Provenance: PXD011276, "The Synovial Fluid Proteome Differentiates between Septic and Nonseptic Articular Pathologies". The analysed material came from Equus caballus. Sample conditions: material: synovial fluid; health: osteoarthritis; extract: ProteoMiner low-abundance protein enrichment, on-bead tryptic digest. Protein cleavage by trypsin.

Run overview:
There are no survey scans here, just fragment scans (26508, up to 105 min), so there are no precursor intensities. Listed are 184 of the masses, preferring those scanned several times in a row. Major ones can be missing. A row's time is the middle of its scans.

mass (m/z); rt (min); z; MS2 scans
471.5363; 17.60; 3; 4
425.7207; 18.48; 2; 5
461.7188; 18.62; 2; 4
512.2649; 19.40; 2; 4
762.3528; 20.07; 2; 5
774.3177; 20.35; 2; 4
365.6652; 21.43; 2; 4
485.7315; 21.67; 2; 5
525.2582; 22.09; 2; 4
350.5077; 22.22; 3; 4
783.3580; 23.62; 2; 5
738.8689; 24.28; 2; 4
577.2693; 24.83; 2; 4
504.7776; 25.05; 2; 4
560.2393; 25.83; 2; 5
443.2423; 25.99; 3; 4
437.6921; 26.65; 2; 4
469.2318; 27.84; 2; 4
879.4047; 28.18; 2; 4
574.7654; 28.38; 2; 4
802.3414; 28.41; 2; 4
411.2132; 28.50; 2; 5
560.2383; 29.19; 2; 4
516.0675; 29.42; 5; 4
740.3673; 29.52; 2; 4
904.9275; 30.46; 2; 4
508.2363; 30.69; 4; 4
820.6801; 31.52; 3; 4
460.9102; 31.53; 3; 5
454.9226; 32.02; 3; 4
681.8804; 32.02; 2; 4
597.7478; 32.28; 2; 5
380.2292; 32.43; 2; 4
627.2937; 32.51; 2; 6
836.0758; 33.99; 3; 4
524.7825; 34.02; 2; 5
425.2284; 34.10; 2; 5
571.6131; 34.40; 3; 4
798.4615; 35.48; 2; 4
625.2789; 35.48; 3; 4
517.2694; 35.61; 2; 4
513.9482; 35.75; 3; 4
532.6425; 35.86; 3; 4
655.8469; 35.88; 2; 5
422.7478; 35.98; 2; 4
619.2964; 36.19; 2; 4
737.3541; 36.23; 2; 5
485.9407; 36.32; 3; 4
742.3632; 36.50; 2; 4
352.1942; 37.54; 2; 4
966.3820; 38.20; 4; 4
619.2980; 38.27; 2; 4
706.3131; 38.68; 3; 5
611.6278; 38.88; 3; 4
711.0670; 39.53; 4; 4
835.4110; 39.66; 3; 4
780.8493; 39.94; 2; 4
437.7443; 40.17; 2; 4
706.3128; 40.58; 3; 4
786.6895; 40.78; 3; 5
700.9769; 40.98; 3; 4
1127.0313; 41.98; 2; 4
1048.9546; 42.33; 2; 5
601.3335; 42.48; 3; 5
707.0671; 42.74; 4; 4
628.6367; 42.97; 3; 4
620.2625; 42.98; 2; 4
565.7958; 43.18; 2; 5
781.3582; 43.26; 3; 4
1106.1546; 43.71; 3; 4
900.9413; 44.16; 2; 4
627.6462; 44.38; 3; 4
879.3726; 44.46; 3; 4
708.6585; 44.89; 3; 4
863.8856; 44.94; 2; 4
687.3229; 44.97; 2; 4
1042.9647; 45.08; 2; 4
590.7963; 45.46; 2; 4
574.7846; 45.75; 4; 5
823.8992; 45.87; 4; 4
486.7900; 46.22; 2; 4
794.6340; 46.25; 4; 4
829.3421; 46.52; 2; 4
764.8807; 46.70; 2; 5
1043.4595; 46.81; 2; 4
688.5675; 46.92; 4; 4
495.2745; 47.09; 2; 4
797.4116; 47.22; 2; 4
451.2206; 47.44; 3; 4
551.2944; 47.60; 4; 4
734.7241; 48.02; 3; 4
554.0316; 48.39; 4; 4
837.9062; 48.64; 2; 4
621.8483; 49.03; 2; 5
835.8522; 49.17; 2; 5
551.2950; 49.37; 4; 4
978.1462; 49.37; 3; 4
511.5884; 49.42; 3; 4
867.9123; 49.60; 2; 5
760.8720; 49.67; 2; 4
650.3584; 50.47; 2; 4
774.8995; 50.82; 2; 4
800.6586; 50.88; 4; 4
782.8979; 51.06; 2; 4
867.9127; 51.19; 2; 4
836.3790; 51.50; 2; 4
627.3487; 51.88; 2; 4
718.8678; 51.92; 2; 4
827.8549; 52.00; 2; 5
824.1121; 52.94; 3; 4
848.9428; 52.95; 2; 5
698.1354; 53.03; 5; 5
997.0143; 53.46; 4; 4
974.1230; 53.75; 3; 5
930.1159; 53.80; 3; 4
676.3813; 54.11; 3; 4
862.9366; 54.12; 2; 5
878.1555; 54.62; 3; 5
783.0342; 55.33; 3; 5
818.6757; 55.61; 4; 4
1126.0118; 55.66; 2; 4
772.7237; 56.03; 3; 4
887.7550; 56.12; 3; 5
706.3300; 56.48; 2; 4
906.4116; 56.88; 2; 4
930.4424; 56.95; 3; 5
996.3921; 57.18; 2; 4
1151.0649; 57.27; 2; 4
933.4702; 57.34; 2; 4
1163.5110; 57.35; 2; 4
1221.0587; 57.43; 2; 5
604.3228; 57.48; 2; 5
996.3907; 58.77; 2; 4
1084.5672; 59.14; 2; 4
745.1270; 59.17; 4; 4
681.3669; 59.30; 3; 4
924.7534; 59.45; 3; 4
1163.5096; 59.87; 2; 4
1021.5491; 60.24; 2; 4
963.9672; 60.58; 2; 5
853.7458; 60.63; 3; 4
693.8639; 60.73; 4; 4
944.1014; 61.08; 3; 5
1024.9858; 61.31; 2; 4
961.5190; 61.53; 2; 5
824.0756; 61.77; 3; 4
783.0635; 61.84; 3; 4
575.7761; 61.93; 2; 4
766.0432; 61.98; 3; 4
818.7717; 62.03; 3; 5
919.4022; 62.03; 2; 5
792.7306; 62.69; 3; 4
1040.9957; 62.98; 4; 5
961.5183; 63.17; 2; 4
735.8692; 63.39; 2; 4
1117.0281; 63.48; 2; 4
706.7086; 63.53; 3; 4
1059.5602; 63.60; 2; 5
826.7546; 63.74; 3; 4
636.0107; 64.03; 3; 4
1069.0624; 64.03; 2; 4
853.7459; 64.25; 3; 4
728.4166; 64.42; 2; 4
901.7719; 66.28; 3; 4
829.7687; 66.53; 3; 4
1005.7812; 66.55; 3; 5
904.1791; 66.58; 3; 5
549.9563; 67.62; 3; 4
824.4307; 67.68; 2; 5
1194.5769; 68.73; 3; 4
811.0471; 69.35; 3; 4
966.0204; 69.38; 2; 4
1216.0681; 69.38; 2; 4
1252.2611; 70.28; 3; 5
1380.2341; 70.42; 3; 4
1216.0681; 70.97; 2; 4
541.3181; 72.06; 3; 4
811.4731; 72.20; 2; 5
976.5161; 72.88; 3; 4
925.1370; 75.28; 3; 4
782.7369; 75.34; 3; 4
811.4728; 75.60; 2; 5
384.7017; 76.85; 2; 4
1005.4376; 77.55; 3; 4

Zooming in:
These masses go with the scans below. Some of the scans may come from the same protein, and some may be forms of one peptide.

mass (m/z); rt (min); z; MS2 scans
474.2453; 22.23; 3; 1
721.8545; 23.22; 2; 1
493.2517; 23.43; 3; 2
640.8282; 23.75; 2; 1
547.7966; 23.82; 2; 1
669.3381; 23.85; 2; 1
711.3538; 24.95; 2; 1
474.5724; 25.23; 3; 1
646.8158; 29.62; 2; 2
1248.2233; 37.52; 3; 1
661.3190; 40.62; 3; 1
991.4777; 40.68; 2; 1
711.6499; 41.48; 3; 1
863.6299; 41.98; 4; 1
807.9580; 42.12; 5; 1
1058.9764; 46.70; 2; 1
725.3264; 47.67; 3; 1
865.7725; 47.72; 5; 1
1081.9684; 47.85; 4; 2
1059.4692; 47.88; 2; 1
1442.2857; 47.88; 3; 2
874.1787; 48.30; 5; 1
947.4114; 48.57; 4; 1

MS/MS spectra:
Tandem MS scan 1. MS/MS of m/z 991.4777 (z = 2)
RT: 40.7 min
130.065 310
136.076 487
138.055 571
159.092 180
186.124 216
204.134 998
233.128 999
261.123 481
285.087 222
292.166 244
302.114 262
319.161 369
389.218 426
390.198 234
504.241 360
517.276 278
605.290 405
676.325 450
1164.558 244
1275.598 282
Top hit: WDPYKQGFGNIATNADGK
Certainty: probable, 90%
Runners-up: nothing close
Interpreted peaks:
130.065 310 = none
136.076 487 = Imm-Y
138.055 571 = none
159.092 180 = Imm-W
186.124 216 = y2-H2O
204.134 998 = y2
233.128 999 = int. PY-CO
261.123 481 = int. PY
285.087 222 = none
292.166 244 = int. YK
302.114 262 = b2
319.161 369 = y3
389.218 426 = int. PYK
390.198 234 = y4
504.241 360 = y5
517.276 278 = int. PYKQ
605.290 405 = y6
676.325 450 = y7
1164.558 244 = y12
1275.598 282 = y13-NH3

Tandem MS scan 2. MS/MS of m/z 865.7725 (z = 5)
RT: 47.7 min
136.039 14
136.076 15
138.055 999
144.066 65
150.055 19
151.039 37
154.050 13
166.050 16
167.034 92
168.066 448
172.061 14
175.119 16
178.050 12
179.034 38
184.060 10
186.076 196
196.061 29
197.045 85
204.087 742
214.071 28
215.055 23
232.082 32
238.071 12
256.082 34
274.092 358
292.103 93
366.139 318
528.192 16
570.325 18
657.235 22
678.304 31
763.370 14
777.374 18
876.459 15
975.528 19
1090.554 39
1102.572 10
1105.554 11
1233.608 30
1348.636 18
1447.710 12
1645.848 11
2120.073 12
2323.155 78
Top hit: YKGTAGNALVDGASQLVGEN[Glycan:HexNAc4Hex5NeuAc2]R
Certainty: probable, 90%
Runners-up: nothing close
Interpreted peaks:
136.039 14 = none
136.076 15 = Imm-Y
138.055 999 = oxonium HexNAc fragment
144.066 65 = oxonium HexNAc fragment
150.055 19 = none
151.039 37 = none
154.050 13 = none
166.050 16 = none
167.034 92 = none
168.066 448 = oxonium HexNAc-2H2O
172.061 14 = none
175.119 16 = y1
178.050 12 = none
179.034 38 = none
184.060 10 = none
186.076 196 = oxonium HexNAc-H2O
196.061 29 = none
197.045 85 = none
204.087 742 = oxonium HexNAc
214.071 28 = none
215.055 23 = none
232.082 32 = none
238.071 12 = none
256.082 34 = none
274.092 358 = oxonium NeuAc-H2O
292.103 93 = oxonium NeuAc
366.139 318 = oxonium HexHexNAc
528.192 16 = oxonium Hex2HexNAc
570.325 18 = none
657.235 22 = oxonium HexHexNAcNeuAc
678.304 31 = none
763.370 14 = b8
777.374 18 = none
876.459 15 = b9
975.528 19 = b10
1090.554 39 = b11
1102.572 10 = none
1105.554 11 = none
1233.608 30 = none
1348.636 18 = none
1447.710 12 = none
1645.848 11 = b17
2120.073 12 = Y0
2323.155 78 = Y1

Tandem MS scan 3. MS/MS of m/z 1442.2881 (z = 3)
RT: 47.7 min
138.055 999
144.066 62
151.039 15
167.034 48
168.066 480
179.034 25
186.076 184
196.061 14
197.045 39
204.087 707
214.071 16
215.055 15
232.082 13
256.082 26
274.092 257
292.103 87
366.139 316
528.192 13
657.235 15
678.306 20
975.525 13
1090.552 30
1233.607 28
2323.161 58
Top hit: unidentified

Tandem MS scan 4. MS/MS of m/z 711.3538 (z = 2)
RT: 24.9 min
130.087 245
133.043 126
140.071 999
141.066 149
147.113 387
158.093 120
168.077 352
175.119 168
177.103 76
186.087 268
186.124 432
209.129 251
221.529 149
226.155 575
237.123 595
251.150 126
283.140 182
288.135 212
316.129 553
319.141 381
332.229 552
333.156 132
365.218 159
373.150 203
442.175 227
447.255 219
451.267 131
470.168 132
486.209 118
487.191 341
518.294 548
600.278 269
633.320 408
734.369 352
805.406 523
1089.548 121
Top hit: QGFGNIATN[Deamidated]ADGKK
Certainty: confident, 99%
Runners-up: nothing close
Interpreted peaks:
130.087 245 = y1-NH3
133.043 126 = none
140.071 999 = none
141.066 149 = none
147.113 387 = y1
158.093 120 = a2
168.077 352 = b2-H2O
175.119 168 = none
177.103 76 = none
186.087 268 = b2
186.124 432 = int. GK
209.129 251 = none
221.529 149 = none
226.155 575 = none
237.123 595 = none
251.150 126 = none
283.140 182 = none
288.135 212 = none
316.129 553 = b3-NH3
319.141 381 = int. FGN
332.229 552 = y3
333.156 132 = b3
365.218 159 = none
373.150 203 = b4-NH3
442.175 227 = none
447.255 219 = y4
451.267 131 = none
470.168 132 = none
486.209 118 = b5-H2O
487.191 341 = b5-NH3
518.294 548 = y5
600.278 269 = b6-NH3
633.320 408 = y6
734.369 352 = y7
805.406 523 = y8
1089.548 121 = y11

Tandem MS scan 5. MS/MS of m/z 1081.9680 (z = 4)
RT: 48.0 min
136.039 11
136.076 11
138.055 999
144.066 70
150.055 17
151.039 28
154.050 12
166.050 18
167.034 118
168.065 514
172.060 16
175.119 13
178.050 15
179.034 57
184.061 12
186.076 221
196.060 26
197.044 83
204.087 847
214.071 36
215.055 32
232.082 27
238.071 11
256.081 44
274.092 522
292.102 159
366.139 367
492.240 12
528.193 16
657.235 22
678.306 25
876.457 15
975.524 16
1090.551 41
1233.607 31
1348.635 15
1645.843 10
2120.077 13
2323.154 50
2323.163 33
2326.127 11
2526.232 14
Top hit: YKGTAGNALVDGASQLVGEN[Glycan:HexNAc4Hex5NeuAc2]R
Certainty: probable, 90%
Runners-up: nothing close
Interpreted peaks:
136.039 11 = none
136.076 11 = Imm-Y
138.055 999 = oxonium HexNAc fragment
144.066 70 = oxonium HexNAc fragment
150.055 17 = none
151.039 28 = none
154.050 12 = none
166.050 18 = none
167.034 118 = none
168.065 514 = oxonium HexNAc-2H2O
172.060 16 = none
175.119 13 = y1
178.050 15 = none
179.034 57 = none
184.061 12 = none
186.076 221 = oxonium HexNAc-H2O
196.060 26 = none
197.044 83 = none
204.087 847 = oxonium HexNAc
214.071 36 = none
215.055 32 = none
232.082 27 = none
238.071 11 = none
256.081 44 = none
274.092 522 = oxonium NeuAc-H2O
292.102 159 = oxonium NeuAc
366.139 367 = oxonium HexHexNAc
492.240 12 = none
528.193 16 = oxonium Hex2HexNAc
657.235 22 = oxonium HexHexNAcNeuAc
678.306 25 = none
876.457 15 = b9
975.524 16 = b10
1090.551 41 = b11
1233.607 31 = none
1348.635 15 = none
1645.843 10 = b17
2120.077 13 = Y0
2323.154 50 = Y1
2323.163 33 = none
2326.127 11 = none
2526.232 14 = Y2

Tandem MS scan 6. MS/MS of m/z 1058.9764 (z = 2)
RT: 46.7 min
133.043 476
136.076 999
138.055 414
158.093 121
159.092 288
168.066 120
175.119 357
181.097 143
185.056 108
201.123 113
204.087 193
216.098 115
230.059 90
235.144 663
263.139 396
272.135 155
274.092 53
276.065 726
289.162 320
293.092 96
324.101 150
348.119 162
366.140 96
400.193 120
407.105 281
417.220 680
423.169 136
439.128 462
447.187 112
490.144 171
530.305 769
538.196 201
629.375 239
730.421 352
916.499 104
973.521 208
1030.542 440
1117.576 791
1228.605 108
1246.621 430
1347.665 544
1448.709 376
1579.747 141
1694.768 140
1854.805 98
Top hit: VYC[Carbamidomethyl]DMTTESGGWTVIQNR
Certainty: confident, 99%
Runners-up: nothing close
Interpreted peaks:
133.043 476 = Imm-C(cam)
136.076 999 = Imm-Y
138.055 414 = none
158.093 121 = y1-NH3
159.092 288 = Imm-W
168.066 120 = none
175.119 357 = y1
181.097 143 = none
185.056 108 = none
201.123 113 = int. TV
204.087 193 = none
216.098 115 = none
230.059 90 = none
235.144 663 = a2
263.139 396 = b2
272.135 155 = y2-NH3
274.092 53 = none
276.065 726 = int. C[Carbamidomethyl]D
289.162 320 = y2
293.092 96 = none
324.101 150 = int. YC[Carbamidomethyl]
348.119 162 = int. DMT
366.140 96 = none
400.193 120 = y3-NH3
407.105 281 = int. C[Carbamidomethyl]DM
417.220 680 = y3
423.169 136 = b3
439.128 462 = int. YC[Carbamidomethyl]D
447.187 112 = none
490.144 171 = none
530.305 769 = y4
538.196 201 = b4
629.375 239 = y5
730.421 352 = y6
916.499 104 = y7
973.521 208 = y8
1030.542 440 = y9
1117.576 791 = y10
1228.605 108 = y11-H2O
1246.621 430 = y11
1347.665 544 = y12
1448.709 376 = y13
1579.747 141 = y14
1694.768 140 = y15
1854.805 98 = y16

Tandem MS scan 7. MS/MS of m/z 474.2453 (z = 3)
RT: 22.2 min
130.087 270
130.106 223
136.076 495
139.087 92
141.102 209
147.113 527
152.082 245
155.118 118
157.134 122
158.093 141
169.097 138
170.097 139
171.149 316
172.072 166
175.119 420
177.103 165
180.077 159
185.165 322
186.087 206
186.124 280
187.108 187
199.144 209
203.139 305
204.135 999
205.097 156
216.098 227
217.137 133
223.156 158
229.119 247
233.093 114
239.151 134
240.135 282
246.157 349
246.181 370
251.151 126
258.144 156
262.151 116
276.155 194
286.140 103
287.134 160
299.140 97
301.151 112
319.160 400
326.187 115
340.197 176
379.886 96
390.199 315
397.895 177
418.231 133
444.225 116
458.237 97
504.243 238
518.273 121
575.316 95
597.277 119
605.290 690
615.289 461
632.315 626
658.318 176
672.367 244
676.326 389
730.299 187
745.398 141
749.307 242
Relative to scan 1, the neutral mass is about 561.23 Da lighter. The peaks in common include scan 1's y2, y3, y4, y5, y6 and y7.
Top hit: KQGFGNIATNADGK
Certainty: confident, 99%
Runners-up: nothing close
Interpreted peaks:
130.087 270 = y1-NH3
130.106 223 = none
136.076 495 = none
139.087 92 = none
141.102 209 = none
147.113 527 = y1
152.082 245 = none
155.118 118 = none
157.134 122 = none
158.093 141 = int. QG-CO
169.097 138 = none
170.097 139 = none
171.149 316 = none
172.072 166 = int. GN
175.119 420 = none
177.103 165 = int. GF-CO
180.077 159 = none
185.165 322 = none
186.087 206 = int. QG
186.124 280 = y2-H2O
187.108 187 = y2-NH3
199.144 209 = none
203.139 305 = none
204.135 999 = y2
205.097 156 = int. GF
216.098 227 = int. TN
217.137 133 = none
223.156 158 = none
229.119 247 = none
233.093 114 = none
239.151 134 = b2-H2O
240.135 282 = b2-NH3
246.157 349 = none
246.181 370 = none
251.151 126 = none
258.144 156 = none
262.151 116 = none
276.155 194 = none
286.140 103 = none
287.134 160 = int. ATN
299.140 97 = none
301.151 112 = y3-H2O
319.160 400 = y3
326.187 115 = none
340.197 176 = none
379.886 96 = none
390.199 315 = y4
397.895 177 = none
418.231 133 = none
444.225 116 = b4-NH3
458.237 97 = none
504.243 238 = y5
518.273 121 = b5
575.316 95 = none
597.277 119 = none
605.290 690 = y6
615.289 461 = b6-NH3
632.315 626 = b6
658.318 176 = y7-H2O
672.367 244 = none
676.326 389 = y7
730.299 187 = none
745.398 141 = b7
749.307 242 = none

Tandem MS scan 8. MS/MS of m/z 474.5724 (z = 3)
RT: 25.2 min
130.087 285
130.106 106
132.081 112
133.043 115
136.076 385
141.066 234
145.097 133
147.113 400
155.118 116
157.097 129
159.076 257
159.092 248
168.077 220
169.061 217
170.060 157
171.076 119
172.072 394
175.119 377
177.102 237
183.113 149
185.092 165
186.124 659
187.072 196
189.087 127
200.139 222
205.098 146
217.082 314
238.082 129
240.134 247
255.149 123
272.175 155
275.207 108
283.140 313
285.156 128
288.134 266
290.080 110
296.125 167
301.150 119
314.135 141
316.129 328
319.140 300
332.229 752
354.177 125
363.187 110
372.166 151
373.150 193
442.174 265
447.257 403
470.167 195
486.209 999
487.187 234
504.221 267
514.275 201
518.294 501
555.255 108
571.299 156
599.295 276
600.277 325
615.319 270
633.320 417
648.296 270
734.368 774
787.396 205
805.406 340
The same neutral mass as scan 4, in a different charge state and at about the same time. The peaks in common include that scan's y1, y3, y4, y5, y6, y7 and y8.
Top hit: QGFGNIATN[Deamidated]ADGKK
Certainty: confident, 99%
Runners-up: nothing close
Interpreted peaks:
130.087 285 = y1-NH3
130.106 106 = none
132.081 112 = none
133.043 115 = none
136.076 385 = none
141.066 234 = none
145.097 133 = none
147.113 400 = y1
155.118 116 = none
157.097 129 = none
159.076 257 = int. N[Deamidated]A-CO
159.092 248 = none
168.077 220 = b2-H2O
169.061 217 = b2-NH3
170.060 157 = none
171.076 119 = none
172.072 394 = int. GN
175.119 377 = none
177.102 237 = int. GF-CO
183.113 149 = none
185.092 165 = none
186.124 659 = int. GK
187.072 196 = int. N[Deamidated]A
189.087 127 = int. TN[Deamidated]-CO
200.139 222 = none
205.098 146 = int. GF
217.082 314 = int. TN[Deamidated]
238.082 129 = none
240.134 247 = none
255.149 123 = none
272.175 155 = none
275.207 108 = y2
283.140 313 = none
285.156 128 = int. GNI
288.134 266 = none
290.080 110 = none
296.125 167 = none
301.150 119 = int. DGK
314.135 141 = none
316.129 328 = b3-NH3
319.140 300 = int. FGN
332.229 752 = y3
354.177 125 = none
363.187 110 = none
372.166 151 = b4-H2O
373.150 193 = b4-NH3
442.174 265 = none
447.257 403 = y4
470.167 195 = none
486.209 999 = b5-H2O
487.187 234 = none
504.221 267 = b5
514.275 201 = none
518.294 501 = y5
555.255 108 = none
571.299 156 = none
599.295 276 = b6-H2O
600.277 325 = b6-NH3
615.319 270 = none
633.320 417 = y6
648.296 270 = none
734.368 774 = y7
787.396 205 = y8-H2O
805.406 340 = y8

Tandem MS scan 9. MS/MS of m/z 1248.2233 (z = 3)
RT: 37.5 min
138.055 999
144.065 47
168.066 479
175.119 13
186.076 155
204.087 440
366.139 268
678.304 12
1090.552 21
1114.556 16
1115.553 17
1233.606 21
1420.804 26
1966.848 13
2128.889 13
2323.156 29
Top hit: unidentified

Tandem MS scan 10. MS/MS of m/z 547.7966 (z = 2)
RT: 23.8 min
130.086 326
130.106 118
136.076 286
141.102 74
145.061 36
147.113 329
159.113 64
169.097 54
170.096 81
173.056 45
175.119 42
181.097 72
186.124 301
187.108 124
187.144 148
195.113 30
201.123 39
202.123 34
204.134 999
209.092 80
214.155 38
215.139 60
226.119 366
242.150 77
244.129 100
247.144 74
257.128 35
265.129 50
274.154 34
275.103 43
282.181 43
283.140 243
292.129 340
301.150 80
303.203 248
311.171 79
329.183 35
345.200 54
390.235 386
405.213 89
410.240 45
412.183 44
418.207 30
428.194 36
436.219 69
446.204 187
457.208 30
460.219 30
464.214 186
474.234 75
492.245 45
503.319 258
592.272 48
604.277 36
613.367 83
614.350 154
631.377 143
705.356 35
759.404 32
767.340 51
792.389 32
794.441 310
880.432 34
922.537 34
Top hit: GDKYQLSVGK
Certainty: confident, 99%
Runners-up: nothing close
Interpreted peaks:
130.086 326 = y1-NH3
130.106 118 = none
136.076 286 = Imm-Y
141.102 74 = none
145.061 36 = a2
147.113 329 = y1
159.113 64 = none
169.097 54 = none
170.096 81 = none
173.056 45 = b2
175.119 42 = none
181.097 72 = none
186.124 301 = y2-H2O
187.108 124 = y2-NH3
187.144 148 = none
195.113 30 = none
201.123 39 = int. LS
202.123 34 = none
204.134 999 = y2
209.092 80 = none
214.155 38 = int. QL-CO
215.139 60 = none
226.119 366 = none
242.150 77 = int. QL
244.129 100 = int. DK
247.144 74 = none
257.128 35 = none
265.129 50 = none
274.154 34 = none
275.103 43 = none
282.181 43 = none
283.140 243 = b3-H2O
292.129 340 = int. YQ
301.150 80 = b3
303.203 248 = y3
311.171 79 = int. QLS-H2O
329.183 35 = int. QLS
345.200 54 = none
390.235 386 = y4
405.213 89 = int. YQL
410.240 45 = none
412.183 44 = none
418.207 30 = none
428.194 36 = none
436.219 69 = a4
446.204 187 = b4-H2O
457.208 30 = none
460.219 30 = none
464.214 186 = b4
474.234 75 = none
492.245 45 = int. YQLS
503.319 258 = y5
592.272 48 = b5
604.277 36 = none
613.367 83 = y6-H2O
614.350 154 = y6-NH3
631.377 143 = y6
705.356 35 = b6
759.404 32 = none
767.340 51 = none
792.389 32 = b7
794.441 310 = y7
880.432 34 = none
922.537 34 = y8

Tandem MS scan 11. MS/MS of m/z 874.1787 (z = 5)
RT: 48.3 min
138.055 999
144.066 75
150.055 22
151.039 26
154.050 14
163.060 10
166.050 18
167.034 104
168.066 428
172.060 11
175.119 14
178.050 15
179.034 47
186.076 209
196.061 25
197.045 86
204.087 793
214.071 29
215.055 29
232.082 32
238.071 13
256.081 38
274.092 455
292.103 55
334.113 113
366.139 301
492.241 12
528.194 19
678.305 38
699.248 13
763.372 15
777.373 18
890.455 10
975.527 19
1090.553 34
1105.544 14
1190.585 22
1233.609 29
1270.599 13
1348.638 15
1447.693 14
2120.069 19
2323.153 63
Top hit: YKGTAGNALVDGASQLVGEN[Glycan:HexNAc5Hex4NeuAc2]R picked at isotope +1
Certainty: probable, 90%
Runners-up: nothing close
Interpreted peaks:
138.055 999 = oxonium HexNAc fragment
144.066 75 = oxonium HexNAc fragment
150.055 22 = none
151.039 26 = none
154.050 14 = none
163.060 10 = none
166.050 18 = none
167.034 104 = none
168.066 428 = oxonium HexNAc-2H2O
172.060 11 = none
175.119 14 = y1
178.050 15 = none
179.034 47 = none
186.076 209 = oxonium HexNAc-H2O
196.061 25 = none
197.045 86 = none
204.087 793 = oxonium HexNAc
214.071 29 = none
215.055 29 = none
232.082 32 = none
238.071 13 = none
256.081 38 = none
274.092 455 = oxonium NeuAc-H2O
292.103 55 = oxonium NeuAc
334.113 113 = none
366.139 301 = oxonium HexHexNAc
492.241 12 = none
528.194 19 = oxonium Hex2HexNAc
678.305 38 = none
699.248 13 = none
763.372 15 = b8
777.373 18 = none
890.455 10 = none
975.527 19 = b10
1090.553 34 = b11
1105.544 14 = none
1190.585 22 = none
1233.609 29 = none
1270.599 13 = none
1348.638 15 = none
1447.693 14 = none
2120.069 19 = Y0
2323.153 63 = Y1

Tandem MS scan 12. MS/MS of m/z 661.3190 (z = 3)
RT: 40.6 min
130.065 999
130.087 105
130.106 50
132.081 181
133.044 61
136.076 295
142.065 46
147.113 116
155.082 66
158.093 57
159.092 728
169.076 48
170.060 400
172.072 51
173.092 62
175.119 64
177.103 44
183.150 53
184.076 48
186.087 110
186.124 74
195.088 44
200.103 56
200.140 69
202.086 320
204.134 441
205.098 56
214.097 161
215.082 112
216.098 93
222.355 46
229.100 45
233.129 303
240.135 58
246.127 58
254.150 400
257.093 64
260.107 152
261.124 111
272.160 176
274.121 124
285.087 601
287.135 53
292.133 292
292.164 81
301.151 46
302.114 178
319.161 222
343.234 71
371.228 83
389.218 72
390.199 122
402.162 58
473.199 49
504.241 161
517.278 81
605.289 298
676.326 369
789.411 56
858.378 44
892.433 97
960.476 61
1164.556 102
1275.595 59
The same neutral mass as scan 1, in a different charge state and at about the same time. The peaks in common include that scan's b2, y2, y3, y4, y5, y6, y7 and y12.
Top hit: WDPYKQGFGNIATNADGK
Certainty: confident, 99%
Runners-up: nothing close
Interpreted peaks:
130.065 999 = none
130.087 105 = y1-NH3
130.106 50 = none
132.081 181 = none
133.044 61 = none
136.076 295 = Imm-Y
142.065 46 = none
147.113 116 = y1
155.082 66 = none
158.093 57 = none
159.092 728 = Imm-W
169.076 48 = none
170.060 400 = none
172.072 51 = none
173.092 62 = none
175.119 64 = none
177.103 44 = none
183.150 53 = none
184.076 48 = none
186.087 110 = none
186.124 74 = y2-H2O
195.088 44 = none
200.103 56 = none
200.140 69 = none
202.086 320 = none
204.134 441 = y2
205.098 56 = none
214.097 161 = none
215.082 112 = none
216.098 93 = none
222.355 46 = none
229.100 45 = none
233.129 303 = none
240.135 58 = none
246.127 58 = none
254.150 400 = none
257.093 64 = none
260.107 152 = none
261.124 111 = none
272.160 176 = none
274.121 124 = a2
285.087 601 = none
287.135 53 = int. ATN
292.133 292 = none
292.164 81 = none
301.151 46 = y3-H2O
302.114 178 = b2
319.161 222 = y3
343.234 71 = none
371.228 83 = none
389.218 72 = int. PYK
390.199 122 = y4
402.162 58 = int. TNAD
473.199 49 = none
504.241 161 = y5
517.278 81 = int. PYKQ
605.289 298 = y6
676.326 369 = y7
789.411 56 = y8
858.378 44 = b7-NH3
892.433 97 = none
960.476 61 = y10
1164.556 102 = y12
1275.595 59 = y13-NH3

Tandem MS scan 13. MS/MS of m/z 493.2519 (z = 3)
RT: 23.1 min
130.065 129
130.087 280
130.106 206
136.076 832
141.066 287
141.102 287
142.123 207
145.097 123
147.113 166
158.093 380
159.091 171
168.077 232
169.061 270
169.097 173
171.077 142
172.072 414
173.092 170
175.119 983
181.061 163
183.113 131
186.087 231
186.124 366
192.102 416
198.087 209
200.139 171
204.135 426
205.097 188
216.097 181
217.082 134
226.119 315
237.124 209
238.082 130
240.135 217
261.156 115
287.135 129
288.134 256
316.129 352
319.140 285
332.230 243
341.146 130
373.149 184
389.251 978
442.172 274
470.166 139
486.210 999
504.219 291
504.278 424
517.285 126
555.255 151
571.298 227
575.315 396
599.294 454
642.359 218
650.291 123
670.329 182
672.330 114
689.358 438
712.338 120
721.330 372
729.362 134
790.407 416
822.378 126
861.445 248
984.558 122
Top hit: QGFGNIATNADGKK[Carbamidomethyl]
Certainty: possible, 45%
Runners-up: QGFGNIATNADGK[Carbamidomethyl]K, unlikely, 30%
Localization is not certain.
Interpreted peaks, taking the likeliest candidate:
130.065 129 = none
130.087 280 = none
130.106 206 = none
136.076 832 = none
141.066 287 = none
141.102 287 = none
142.123 207 = none
145.097 123 = int. AT-CO
147.113 166 = none
158.093 380 = a2
159.091 171 = none
168.077 232 = b2-H2O
169.061 270 = b2-NH3
169.097 173 = none
171.077 142 = none
172.072 414 = int. GN
173.092 170 = int. AT
175.119 983 = none
181.061 163 = none
183.113 131 = none
186.087 231 = b2
186.124 366 = y1-H2O
192.102 416 = none
198.087 209 = int. TN-H2O
200.139 171 = none
204.135 426 = y1
205.097 188 = int. GF
216.097 181 = int. TN
217.082 134 = none
226.119 315 = none
237.124 209 = none
238.082 130 = none
240.135 217 = none
261.156 115 = none
287.135 129 = int. ATN
288.134 256 = none
316.129 352 = b3-NH3
319.140 285 = int. FGN
332.230 243 = y2
341.146 130 = none
373.149 184 = b4-NH3
389.251 978 = y3
442.172 274 = none
470.166 139 = none
486.210 999 = b5-H2O
504.219 291 = b5
504.278 424 = y4
517.285 126 = none
555.255 151 = none
571.298 227 = none
575.315 396 = y5
599.294 454 = b6-H2O
642.359 218 = none
650.291 123 = none
670.329 182 = b7-H2O
672.330 114 = y6-NH3
689.358 438 = y6
712.338 120 = none
721.330 372 = none
729.362 134 = none
790.407 416 = y7
822.378 126 = none
861.445 248 = y8
984.558 122 = none

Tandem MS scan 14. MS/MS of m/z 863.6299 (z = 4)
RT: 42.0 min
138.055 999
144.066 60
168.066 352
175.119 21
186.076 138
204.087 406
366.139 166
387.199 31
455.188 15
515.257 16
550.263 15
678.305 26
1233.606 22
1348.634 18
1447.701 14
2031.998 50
Top hit: not identified

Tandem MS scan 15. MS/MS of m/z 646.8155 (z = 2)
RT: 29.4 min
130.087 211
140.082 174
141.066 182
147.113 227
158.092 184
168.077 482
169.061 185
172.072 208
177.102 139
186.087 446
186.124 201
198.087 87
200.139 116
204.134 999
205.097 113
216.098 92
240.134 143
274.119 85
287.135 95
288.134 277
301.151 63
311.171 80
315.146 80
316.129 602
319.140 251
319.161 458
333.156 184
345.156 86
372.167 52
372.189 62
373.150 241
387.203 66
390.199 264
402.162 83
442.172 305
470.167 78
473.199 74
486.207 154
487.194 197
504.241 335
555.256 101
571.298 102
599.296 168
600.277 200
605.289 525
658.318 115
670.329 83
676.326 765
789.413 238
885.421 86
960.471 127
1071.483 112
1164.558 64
Compared with scan 7, this peptide measures about 128.10 Da lighter. Shared peaks include scan 7's y1, y2, y3, y4, y5, y6 and y7.
Top hit: QGFGNIATNADGK
Certainty: confident, 99%
Runners-up: nothing close
Interpreted peaks:
130.087 211 = y1-NH3
140.082 174 = none
141.066 182 = none
147.113 227 = y1
158.092 184 = a2
168.077 482 = b2-H2O
169.061 185 = b2-NH3
172.072 208 = int. GN
177.102 139 = int. GF-CO
186.087 446 = b2
186.124 201 = y2-H2O
198.087 87 = int. TN-H2O
200.139 116 = none
204.134 999 = y2
205.097 113 = int. GF
216.098 92 = int. TN
240.134 143 = none
274.119 85 = none
287.135 95 = int. ATN
288.134 277 = none
301.151 63 = y3-H2O
311.171 80 = none
315.146 80 = b3-H2O
316.129 602 = b3-NH3
319.140 251 = int. FGN
319.161 458 = y3
333.156 184 = b3
345.156 86 = none
372.167 52 = b4-H2O
372.189 62 = y4-H2O
373.150 241 = b4-NH3
387.203 66 = none
390.199 264 = y4
402.162 83 = int. TNAD
442.172 305 = none
470.167 78 = none
473.199 74 = none
486.207 154 = b5-H2O
487.194 197 = b5-NH3
504.241 335 = y5
555.256 101 = none
571.298 102 = none
599.296 168 = b6-H2O
600.277 200 = b6-NH3
605.289 525 = y6
658.318 115 = y7-H2O
670.329 83 = b7-H2O
676.326 765 = y7
789.413 238 = y8
885.421 86 = b9-H2O
960.471 127 = y10
1071.483 112 = b11-H2O
1164.558 64 = y12

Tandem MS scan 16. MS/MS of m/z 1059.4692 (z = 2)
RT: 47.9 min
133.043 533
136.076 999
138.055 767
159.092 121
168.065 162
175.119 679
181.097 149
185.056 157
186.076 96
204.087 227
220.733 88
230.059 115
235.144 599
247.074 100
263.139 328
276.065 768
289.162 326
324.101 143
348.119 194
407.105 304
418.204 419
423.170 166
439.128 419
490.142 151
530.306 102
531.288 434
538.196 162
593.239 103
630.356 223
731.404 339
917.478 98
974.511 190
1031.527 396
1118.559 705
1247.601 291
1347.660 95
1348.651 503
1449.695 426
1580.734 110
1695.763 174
Compared with scan 6, the neutral mass is about 0.99 Da heavier. The peaks in common include that scan's b2, b3, b4, y1 and y2. Shifted by that mass: scan 6's y3 to 418.204, y4 to 531.288, y5 to 630.356, y6 to 731.404, y7 to 917.478.
Top hit: VYC[Carbamidomethyl]DMTTESGGWTVIQ[Deamidated]NR
Certainty: likely, 80%
Runners-up: VYC[Carbamidomethyl]DMTTESGGWTVIQN[Deamidated]R, unlikely, 20%
Localization is not certain.
Interpreted peaks, taking the likeliest candidate:
133.043 533 = Imm-C(cam)
136.076 999 = Imm-Y
138.055 767 = none
159.092 121 = Imm-W
168.065 162 = none
175.119 679 = y1
181.097 149 = none
185.056 157 = none
186.076 96 = none
204.087 227 = none
220.733 88 = none
230.059 115 = none
235.144 599 = a2
247.074 100 = int. DM
263.139 328 = b2
276.065 768 = int. C[Carbamidomethyl]D
289.162 326 = y2
324.101 143 = int. YC[Carbamidomethyl]
348.119 194 = none
407.105 304 = int. C[Carbamidomethyl]DM
418.204 419 = y3
423.170 166 = b3
439.128 419 = int. YC[Carbamidomethyl]D
490.142 151 = none
530.306 102 = none
531.288 434 = y4
538.196 162 = b4
593.239 103 = none
630.356 223 = y5
731.404 339 = y6
917.478 98 = y7
974.511 190 = y8
1031.527 396 = y9
1118.559 705 = y10
1247.601 291 = y11
1347.660 95 = none
1348.651 503 = y12
1449.695 426 = y13
1580.734 110 = y14
1695.763 174 = y15

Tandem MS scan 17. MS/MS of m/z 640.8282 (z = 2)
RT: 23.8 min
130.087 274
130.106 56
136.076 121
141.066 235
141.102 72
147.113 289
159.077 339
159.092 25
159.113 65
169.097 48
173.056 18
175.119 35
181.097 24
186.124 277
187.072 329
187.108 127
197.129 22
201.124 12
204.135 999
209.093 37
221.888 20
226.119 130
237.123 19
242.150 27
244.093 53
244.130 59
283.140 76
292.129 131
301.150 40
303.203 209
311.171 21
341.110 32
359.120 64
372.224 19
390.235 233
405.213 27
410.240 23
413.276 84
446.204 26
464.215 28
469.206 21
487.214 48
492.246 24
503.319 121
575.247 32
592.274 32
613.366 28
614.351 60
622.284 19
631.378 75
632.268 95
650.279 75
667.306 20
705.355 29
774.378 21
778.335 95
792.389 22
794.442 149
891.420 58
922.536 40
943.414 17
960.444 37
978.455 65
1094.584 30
Against scan 10, the neutral mass is about 186.06 Da heavier. The peaks in common include scan 10's y1, y2, y3, y4, y5, y6, y7 and y8. Moved by the same mass: that scan's b2 to 359.120 (b4 here), b3 to 487.214 (b5 here), b4 to 650.279 (b6 here), b5 to 778.335 (b7 here), b6 to 891.420 (b8 here).
Top hit: GEGDKYQLSVGK
Certainty: confident, 99%
Runners-up: nothing close
Interpreted peaks:
130.087 274 = y1-NH3
130.106 56 = none
136.076 121 = Imm-Y
141.066 235 = none
141.102 72 = none
147.113 289 = y1
159.077 339 = a2
159.092 25 = none
159.113 65 = none
169.097 48 = none
173.056 18 = int. GD
175.119 35 = none
181.097 24 = none
186.124 277 = y2-H2O
187.072 329 = b2
187.108 127 = y2-NH3
197.129 22 = none
201.124 12 = int. LS
204.135 999 = y2
209.093 37 = none
221.888 20 = none
226.119 130 = none
237.123 19 = none
242.150 27 = int. QL
244.093 53 = b3
244.130 59 = int. DK
283.140 76 = none
292.129 131 = int. YQ
301.150 40 = int. GDK
303.203 209 = y3
311.171 21 = none
341.110 32 = b4-H2O
359.120 64 = b4
372.224 19 = y4-H2O
390.235 233 = y4
405.213 27 = int. YQL
410.240 23 = none
413.276 84 = none
446.204 26 = none
464.215 28 = int. GDKY
469.206 21 = b5-H2O
487.214 48 = b5
492.246 24 = int. YQLS
503.319 121 = y5
575.247 32 = none
592.274 32 = none
613.366 28 = y6-H2O
614.351 60 = y6-NH3
622.284 19 = a6
631.378 75 = y6
632.268 95 = b6-H2O
650.279 75 = b6
667.306 20 = none
705.355 29 = none
774.378 21 = none
778.335 95 = b7
792.389 22 = none
794.442 149 = y7
891.420 58 = b8
922.536 40 = y8
943.414 17 = none
960.444 37 = b9-H2O
978.455 65 = b9
1094.584 30 = y10

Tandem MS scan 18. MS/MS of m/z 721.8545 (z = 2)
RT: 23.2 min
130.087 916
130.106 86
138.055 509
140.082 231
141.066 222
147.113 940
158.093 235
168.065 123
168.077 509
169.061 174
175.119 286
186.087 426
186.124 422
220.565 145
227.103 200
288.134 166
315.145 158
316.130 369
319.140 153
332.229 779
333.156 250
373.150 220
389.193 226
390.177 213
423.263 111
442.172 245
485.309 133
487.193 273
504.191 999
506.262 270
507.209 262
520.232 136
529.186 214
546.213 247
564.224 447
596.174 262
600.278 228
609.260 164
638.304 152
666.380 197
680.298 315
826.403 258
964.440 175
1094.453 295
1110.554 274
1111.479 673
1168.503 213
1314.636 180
Against scan 8, the neutral mass is about 21.00 Da heavier. The peaks in common include that scan's y1 and y3. Shifted by that mass: that scan's y8 to 826.403.
Top hit: QGFGNIATNADGKK plus a sodium ion in place of a proton (+21.982 Da), site not determined
Certainty: probable, 90%
Runners-up: nothing close
Interpreted peaks:
130.087 916 = y1-NH3
130.106 86 = none
138.055 509 = none
140.082 231 = none
141.066 222 = none
147.113 940 = y1
158.093 235 = a2
168.065 123 = none
168.077 509 = b2-H2O
169.061 174 = b2-NH3
175.119 286 = none
186.087 426 = b2
186.124 422 = int. GK
220.565 145 = none
227.103 200 = none
288.134 166 = none
315.145 158 = b3-H2O
316.130 369 = b3-NH3
319.140 153 = int. FGN
332.229 779 = y3
333.156 250 = b3
373.150 220 = b4-NH3
389.193 226 = none
390.177 213 = b4
423.263 111 = none
442.172 245 = none
485.309 133 = none
487.193 273 = b5-NH3
504.191 999 = none
506.262 270 = none
507.209 262 = none
520.232 136 = none
529.186 214 = none
546.213 247 = none
564.224 447 = none
596.174 262 = none
600.278 228 = b6-NH3
609.260 164 = none
638.304 152 = none
666.380 197 = none
680.298 315 = none
826.403 258 = y8
964.440 175 = none
1094.453 295 = b11-NH3
1110.554 274 = y11
1111.479 673 = b11
1168.503 213 = b12
1314.636 180 = y13

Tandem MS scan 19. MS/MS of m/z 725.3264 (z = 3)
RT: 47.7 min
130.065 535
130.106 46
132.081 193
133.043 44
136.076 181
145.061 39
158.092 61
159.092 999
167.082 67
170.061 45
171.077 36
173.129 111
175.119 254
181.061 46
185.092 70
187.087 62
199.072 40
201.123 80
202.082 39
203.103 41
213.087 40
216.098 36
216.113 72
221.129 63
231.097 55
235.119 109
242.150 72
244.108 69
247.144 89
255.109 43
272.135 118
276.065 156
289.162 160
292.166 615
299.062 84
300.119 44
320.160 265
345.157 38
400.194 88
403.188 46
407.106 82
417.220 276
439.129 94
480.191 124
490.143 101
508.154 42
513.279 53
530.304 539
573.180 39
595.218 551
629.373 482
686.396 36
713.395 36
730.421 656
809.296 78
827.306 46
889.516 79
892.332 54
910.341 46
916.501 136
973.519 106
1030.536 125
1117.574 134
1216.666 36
Relative to scan 6, the neutral mass is about 57.02 Da heavier. The peaks in common include scan 6's y3, y4, y5, y6, y7, y8, y9 and y10. Moved by the same mass: that scan's b2 to 320.160, b3 to 480.191, b4 to 595.218.
Top hit: [Carbamidomethyl]-VYC[Carbamidomethyl]DMTTESGGWTVIQNR
Certainty: likely, 75%
Runners-up: nothing close
Interpreted peaks:
130.065 535 = none
130.106 46 = none
132.081 193 = none
133.043 44 = Imm-C(cam)
136.076 181 = Imm-Y
145.061 39 = int. SG
158.092 61 = y1-NH3
159.092 999 = Imm-W
167.082 67 = none
170.061 45 = none
171.077 36 = none
173.129 111 = int. TV-CO
175.119 254 = y1
181.061 46 = none
185.092 70 = int. TT-H2O
187.087 62 = none
199.072 40 = none
201.123 80 = int. TV
202.082 39 = int. SGG
203.103 41 = int. TT
213.087 40 = int. TE-H2O
216.098 36 = none
216.113 72 = int. GW-CO
221.129 63 = none
231.097 55 = int. TE
235.119 109 = none
242.150 72 = int. IQ
244.108 69 = int. GW
247.144 89 = none
255.109 43 = none
272.135 118 = y2-NH3
276.065 156 = int. C[Carbamidomethyl]D
289.162 160 = y2
292.166 615 = a2
299.062 84 = none
300.119 44 = none
320.160 265 = b2
345.157 38 = int. GWT
400.194 88 = y3-NH3
403.188 46 = none
407.106 82 = int. C[Carbamidomethyl]DM
417.220 276 = y3
439.129 94 = int. YC[Carbamidomethyl]D
480.191 124 = b3
490.143 101 = none
508.154 42 = int. C[Carbamidomethyl]DMT
513.279 53 = y4-NH3
530.304 539 = y4
573.180 39 = none
595.218 551 = b4
629.373 482 = y5
686.396 36 = none
713.395 36 = y6-NH3
730.421 656 = y6
809.296 78 = b6-H2O
827.306 46 = b6
889.516 79 = none
892.332 54 = none
910.341 46 = b7-H2O
916.501 136 = y7
973.519 106 = y8
1030.536 125 = y9
1117.574 134 = y10
1216.666 36 = none

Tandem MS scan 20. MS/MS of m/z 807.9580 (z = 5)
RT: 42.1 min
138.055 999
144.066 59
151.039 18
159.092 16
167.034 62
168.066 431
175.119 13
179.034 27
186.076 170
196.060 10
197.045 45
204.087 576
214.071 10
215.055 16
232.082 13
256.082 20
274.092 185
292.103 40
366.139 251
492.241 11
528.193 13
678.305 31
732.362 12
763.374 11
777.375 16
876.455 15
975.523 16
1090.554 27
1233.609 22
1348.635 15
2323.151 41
Top hit: no reliable match

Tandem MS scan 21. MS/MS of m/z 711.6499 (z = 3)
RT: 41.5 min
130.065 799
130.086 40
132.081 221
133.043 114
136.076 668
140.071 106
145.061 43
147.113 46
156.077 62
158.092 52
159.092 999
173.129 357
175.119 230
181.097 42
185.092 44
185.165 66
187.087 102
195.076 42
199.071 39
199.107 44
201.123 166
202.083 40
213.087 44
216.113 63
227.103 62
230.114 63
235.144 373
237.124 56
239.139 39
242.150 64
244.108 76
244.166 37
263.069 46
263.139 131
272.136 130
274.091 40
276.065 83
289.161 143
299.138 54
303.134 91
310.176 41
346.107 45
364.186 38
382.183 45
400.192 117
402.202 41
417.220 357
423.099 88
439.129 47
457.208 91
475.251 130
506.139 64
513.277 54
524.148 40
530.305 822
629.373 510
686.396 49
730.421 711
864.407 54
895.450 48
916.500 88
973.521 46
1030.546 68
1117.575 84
Relative to scan 6, this peptide measures about 15.99 Da heavier. Shared peaks include scan 6's y3, y4, y5, y6, y7, y8, y9 and y10.
Top hit: VYC[Carbamidomethyl]DM[Oxidation]TTESGGWTVIQNR
Certainty: confident, 99%
Runners-up: nothing close
Interpreted peaks:
130.065 799 = none
130.086 40 = none
132.081 221 = none
133.043 114 = Imm-C(cam)
136.076 668 = Imm-Y
140.071 106 = none
145.061 43 = int. SG
147.113 46 = none
156.077 62 = none
158.092 52 = y1-NH3
159.092 999 = Imm-W
173.129 357 = int. TV-CO
175.119 230 = y1
181.097 42 = none
185.092 44 = none
185.165 66 = none
187.087 102 = none
195.076 42 = none
199.071 39 = none
199.107 44 = none
201.123 166 = int. TV
202.083 40 = int. SGG
213.087 44 = none
216.113 63 = int. GW-CO
227.103 62 = none
230.114 63 = none
235.144 373 = a2
237.124 56 = none
239.139 39 = none
242.150 64 = int. IQ
244.108 76 = int. GW
244.166 37 = none
263.069 46 = int. DM[Oxidation]
263.139 131 = b2
272.136 130 = y2-NH3
274.091 40 = none
276.065 83 = int. C[Carbamidomethyl]D
289.161 143 = y2
299.138 54 = none
303.134 91 = none
310.176 41 = none
346.107 45 = none
364.186 38 = none
382.183 45 = none
400.192 117 = y3-NH3
402.202 41 = none
417.220 357 = y3
423.099 88 = int. C[Carbamidomethyl]DM[Oxidation]
439.129 47 = int. YC[Carbamidomethyl]D
457.208 91 = none
475.251 130 = none
506.139 64 = none
513.277 54 = y4-NH3
524.148 40 = int. C[Carbamidomethyl]DM[Oxidation]T
530.305 822 = y4
629.373 510 = y5
686.396 49 = none
730.421 711 = y6
864.407 54 = none
895.450 48 = none
916.500 88 = y7
973.521 46 = y8
1030.546 68 = y9
1117.575 84 = y10

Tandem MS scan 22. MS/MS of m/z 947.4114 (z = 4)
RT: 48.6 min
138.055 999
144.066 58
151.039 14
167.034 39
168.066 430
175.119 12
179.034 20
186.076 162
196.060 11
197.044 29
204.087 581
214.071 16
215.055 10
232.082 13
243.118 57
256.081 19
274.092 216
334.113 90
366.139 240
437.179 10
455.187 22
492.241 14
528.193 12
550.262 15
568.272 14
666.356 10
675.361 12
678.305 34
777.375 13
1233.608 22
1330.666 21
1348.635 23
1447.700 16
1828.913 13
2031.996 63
Top hit: none found

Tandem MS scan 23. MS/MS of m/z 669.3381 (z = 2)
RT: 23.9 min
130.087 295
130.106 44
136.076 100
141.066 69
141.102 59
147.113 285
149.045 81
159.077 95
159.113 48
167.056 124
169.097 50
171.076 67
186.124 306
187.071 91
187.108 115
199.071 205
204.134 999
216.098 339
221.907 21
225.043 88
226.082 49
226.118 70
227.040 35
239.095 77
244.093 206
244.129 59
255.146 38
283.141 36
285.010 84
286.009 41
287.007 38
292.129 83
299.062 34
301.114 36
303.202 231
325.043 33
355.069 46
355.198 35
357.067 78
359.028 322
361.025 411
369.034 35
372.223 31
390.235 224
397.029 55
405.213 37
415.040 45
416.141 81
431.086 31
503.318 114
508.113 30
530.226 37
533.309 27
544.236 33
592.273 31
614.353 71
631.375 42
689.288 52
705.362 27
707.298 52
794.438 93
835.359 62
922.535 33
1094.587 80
Relative to scan 17, the neutral mass is about 57.02 Da heavier. Shared peaks include scan 17's y2, y3, y4, y5, y6, y7, y8 and y10. Moved by the same mass: scan 17's b2 to 244.093, b3 to 301.114, b4 to 416.141, b5 to 544.236, b6 to 707.298.
Top hit: [Carbamidomethyl]-GEGDKYQLSVGK
Certainty: likely, 75%
Runners-up: nothing close
Interpreted peaks:
130.087 295 = y1-NH3
130.106 44 = none
136.076 100 = Imm-Y
141.066 69 = none
141.102 59 = none
147.113 285 = y1
149.045 81 = none
159.077 95 = int. EG-CO
159.113 48 = none
167.056 124 = none
169.097 50 = none
171.076 67 = none
186.124 306 = y2-H2O
187.071 91 = int. EG
187.108 115 = y2-NH3
199.071 205 = none
204.134 999 = y2
216.098 339 = a2
221.907 21 = none
225.043 88 = none
226.082 49 = b2-H2O
226.118 70 = none
227.040 35 = none
239.095 77 = none
244.093 206 = b2
244.129 59 = int. DK
255.146 38 = none
283.141 36 = none
285.010 84 = none
286.009 41 = none
287.007 38 = none
292.129 83 = int. YQ
299.062 34 = none
301.114 36 = b3
303.202 231 = y3
325.043 33 = none
355.069 46 = none
355.198 35 = none
357.067 78 = none
359.028 322 = none
361.025 411 = none
369.034 35 = none
372.223 31 = y4-H2O
390.235 224 = y4
397.029 55 = none
405.213 37 = int. YQL
415.040 45 = none
416.141 81 = b4
431.086 31 = none
503.318 114 = y5
508.113 30 = none
530.226 37 = none
533.309 27 = int. KYQL
544.236 33 = b5
592.273 31 = none
614.353 71 = y6-NH3
631.375 42 = y6
689.288 52 = b6-H2O
705.362 27 = none
707.298 52 = b6
794.438 93 = y7
835.359 62 = b7
922.535 33 = y8
1094.587 80 = y10

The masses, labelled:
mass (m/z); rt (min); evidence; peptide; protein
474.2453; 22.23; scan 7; KQGFGNIATNADGK; FGB
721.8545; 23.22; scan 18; QGFGNIATNADGKK plus a sodium ion in place of a proton (+21.982 Da), site not determined; FGB
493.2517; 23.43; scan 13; QGFGNIATNADGKK[Carbamidomethyl] (only a guess); FGB, if the peptide is right
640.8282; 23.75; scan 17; GEGDKYQLSVGK; FGB
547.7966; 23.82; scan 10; GDKYQLSVGK; FGB
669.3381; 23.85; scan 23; [Carbamidomethyl]-GEGDKYQLSVGK (uncertain); FGB, if the peptide is right
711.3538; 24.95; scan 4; QGFGNIATN[Deamidated]ADGKK; FGB
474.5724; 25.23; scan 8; QGFGNIATN[Deamidated]ADGKK; FGB
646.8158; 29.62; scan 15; QGFGNIATNADGK; FGB
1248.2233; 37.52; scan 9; no label; -
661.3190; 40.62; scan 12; WDPYKQGFGNIATNADGK; FGB
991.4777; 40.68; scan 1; WDPYKQGFGNIATNADGK; FGB
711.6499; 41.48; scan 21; VYC[Carbamidomethyl]DM[Oxidation]TTESGGWTVIQNR; FGB
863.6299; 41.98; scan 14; no label; -
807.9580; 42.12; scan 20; no label; -
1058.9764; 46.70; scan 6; VYC[Carbamidomethyl]DMTTESGGWTVIQNR; FGB
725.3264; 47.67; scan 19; [Carbamidomethyl]-VYC[Carbamidomethyl]DMTTESGGWTVIQNR (uncertain); FGB, if the peptide is right
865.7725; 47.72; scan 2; YKGTAGNALVDGASQLVGEN[Glycan:HexNAc4Hex5NeuAc2]R; FGB
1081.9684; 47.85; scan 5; YKGTAGNALVDGASQLVGEN[Glycan:HexNAc4Hex5NeuAc2]R; FGB
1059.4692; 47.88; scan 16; VYC[Carbamidomethyl]DMTTESGGWTVIQ[Deamidated]NR (site uncertain); FGB
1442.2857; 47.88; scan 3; no label; -
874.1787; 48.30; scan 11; YKGTAGNALVDGASQLVGEN[Glycan:HexNAc5Hex4NeuAc2]R picked at isotope +1; FGB
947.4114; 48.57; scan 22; no label; -

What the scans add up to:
- Scans 1, 2, 4, 5, 6, 7, 8, 10, 11, 12, 15, 16, 17, 18 and 21: 8 peptides of Fibrinogen beta chain (FGB, F6PH38). These scans cover residues 272-289, 300-318 and 367-399 of its 495 residues. Scans 13, 19 and 23 may belong here too.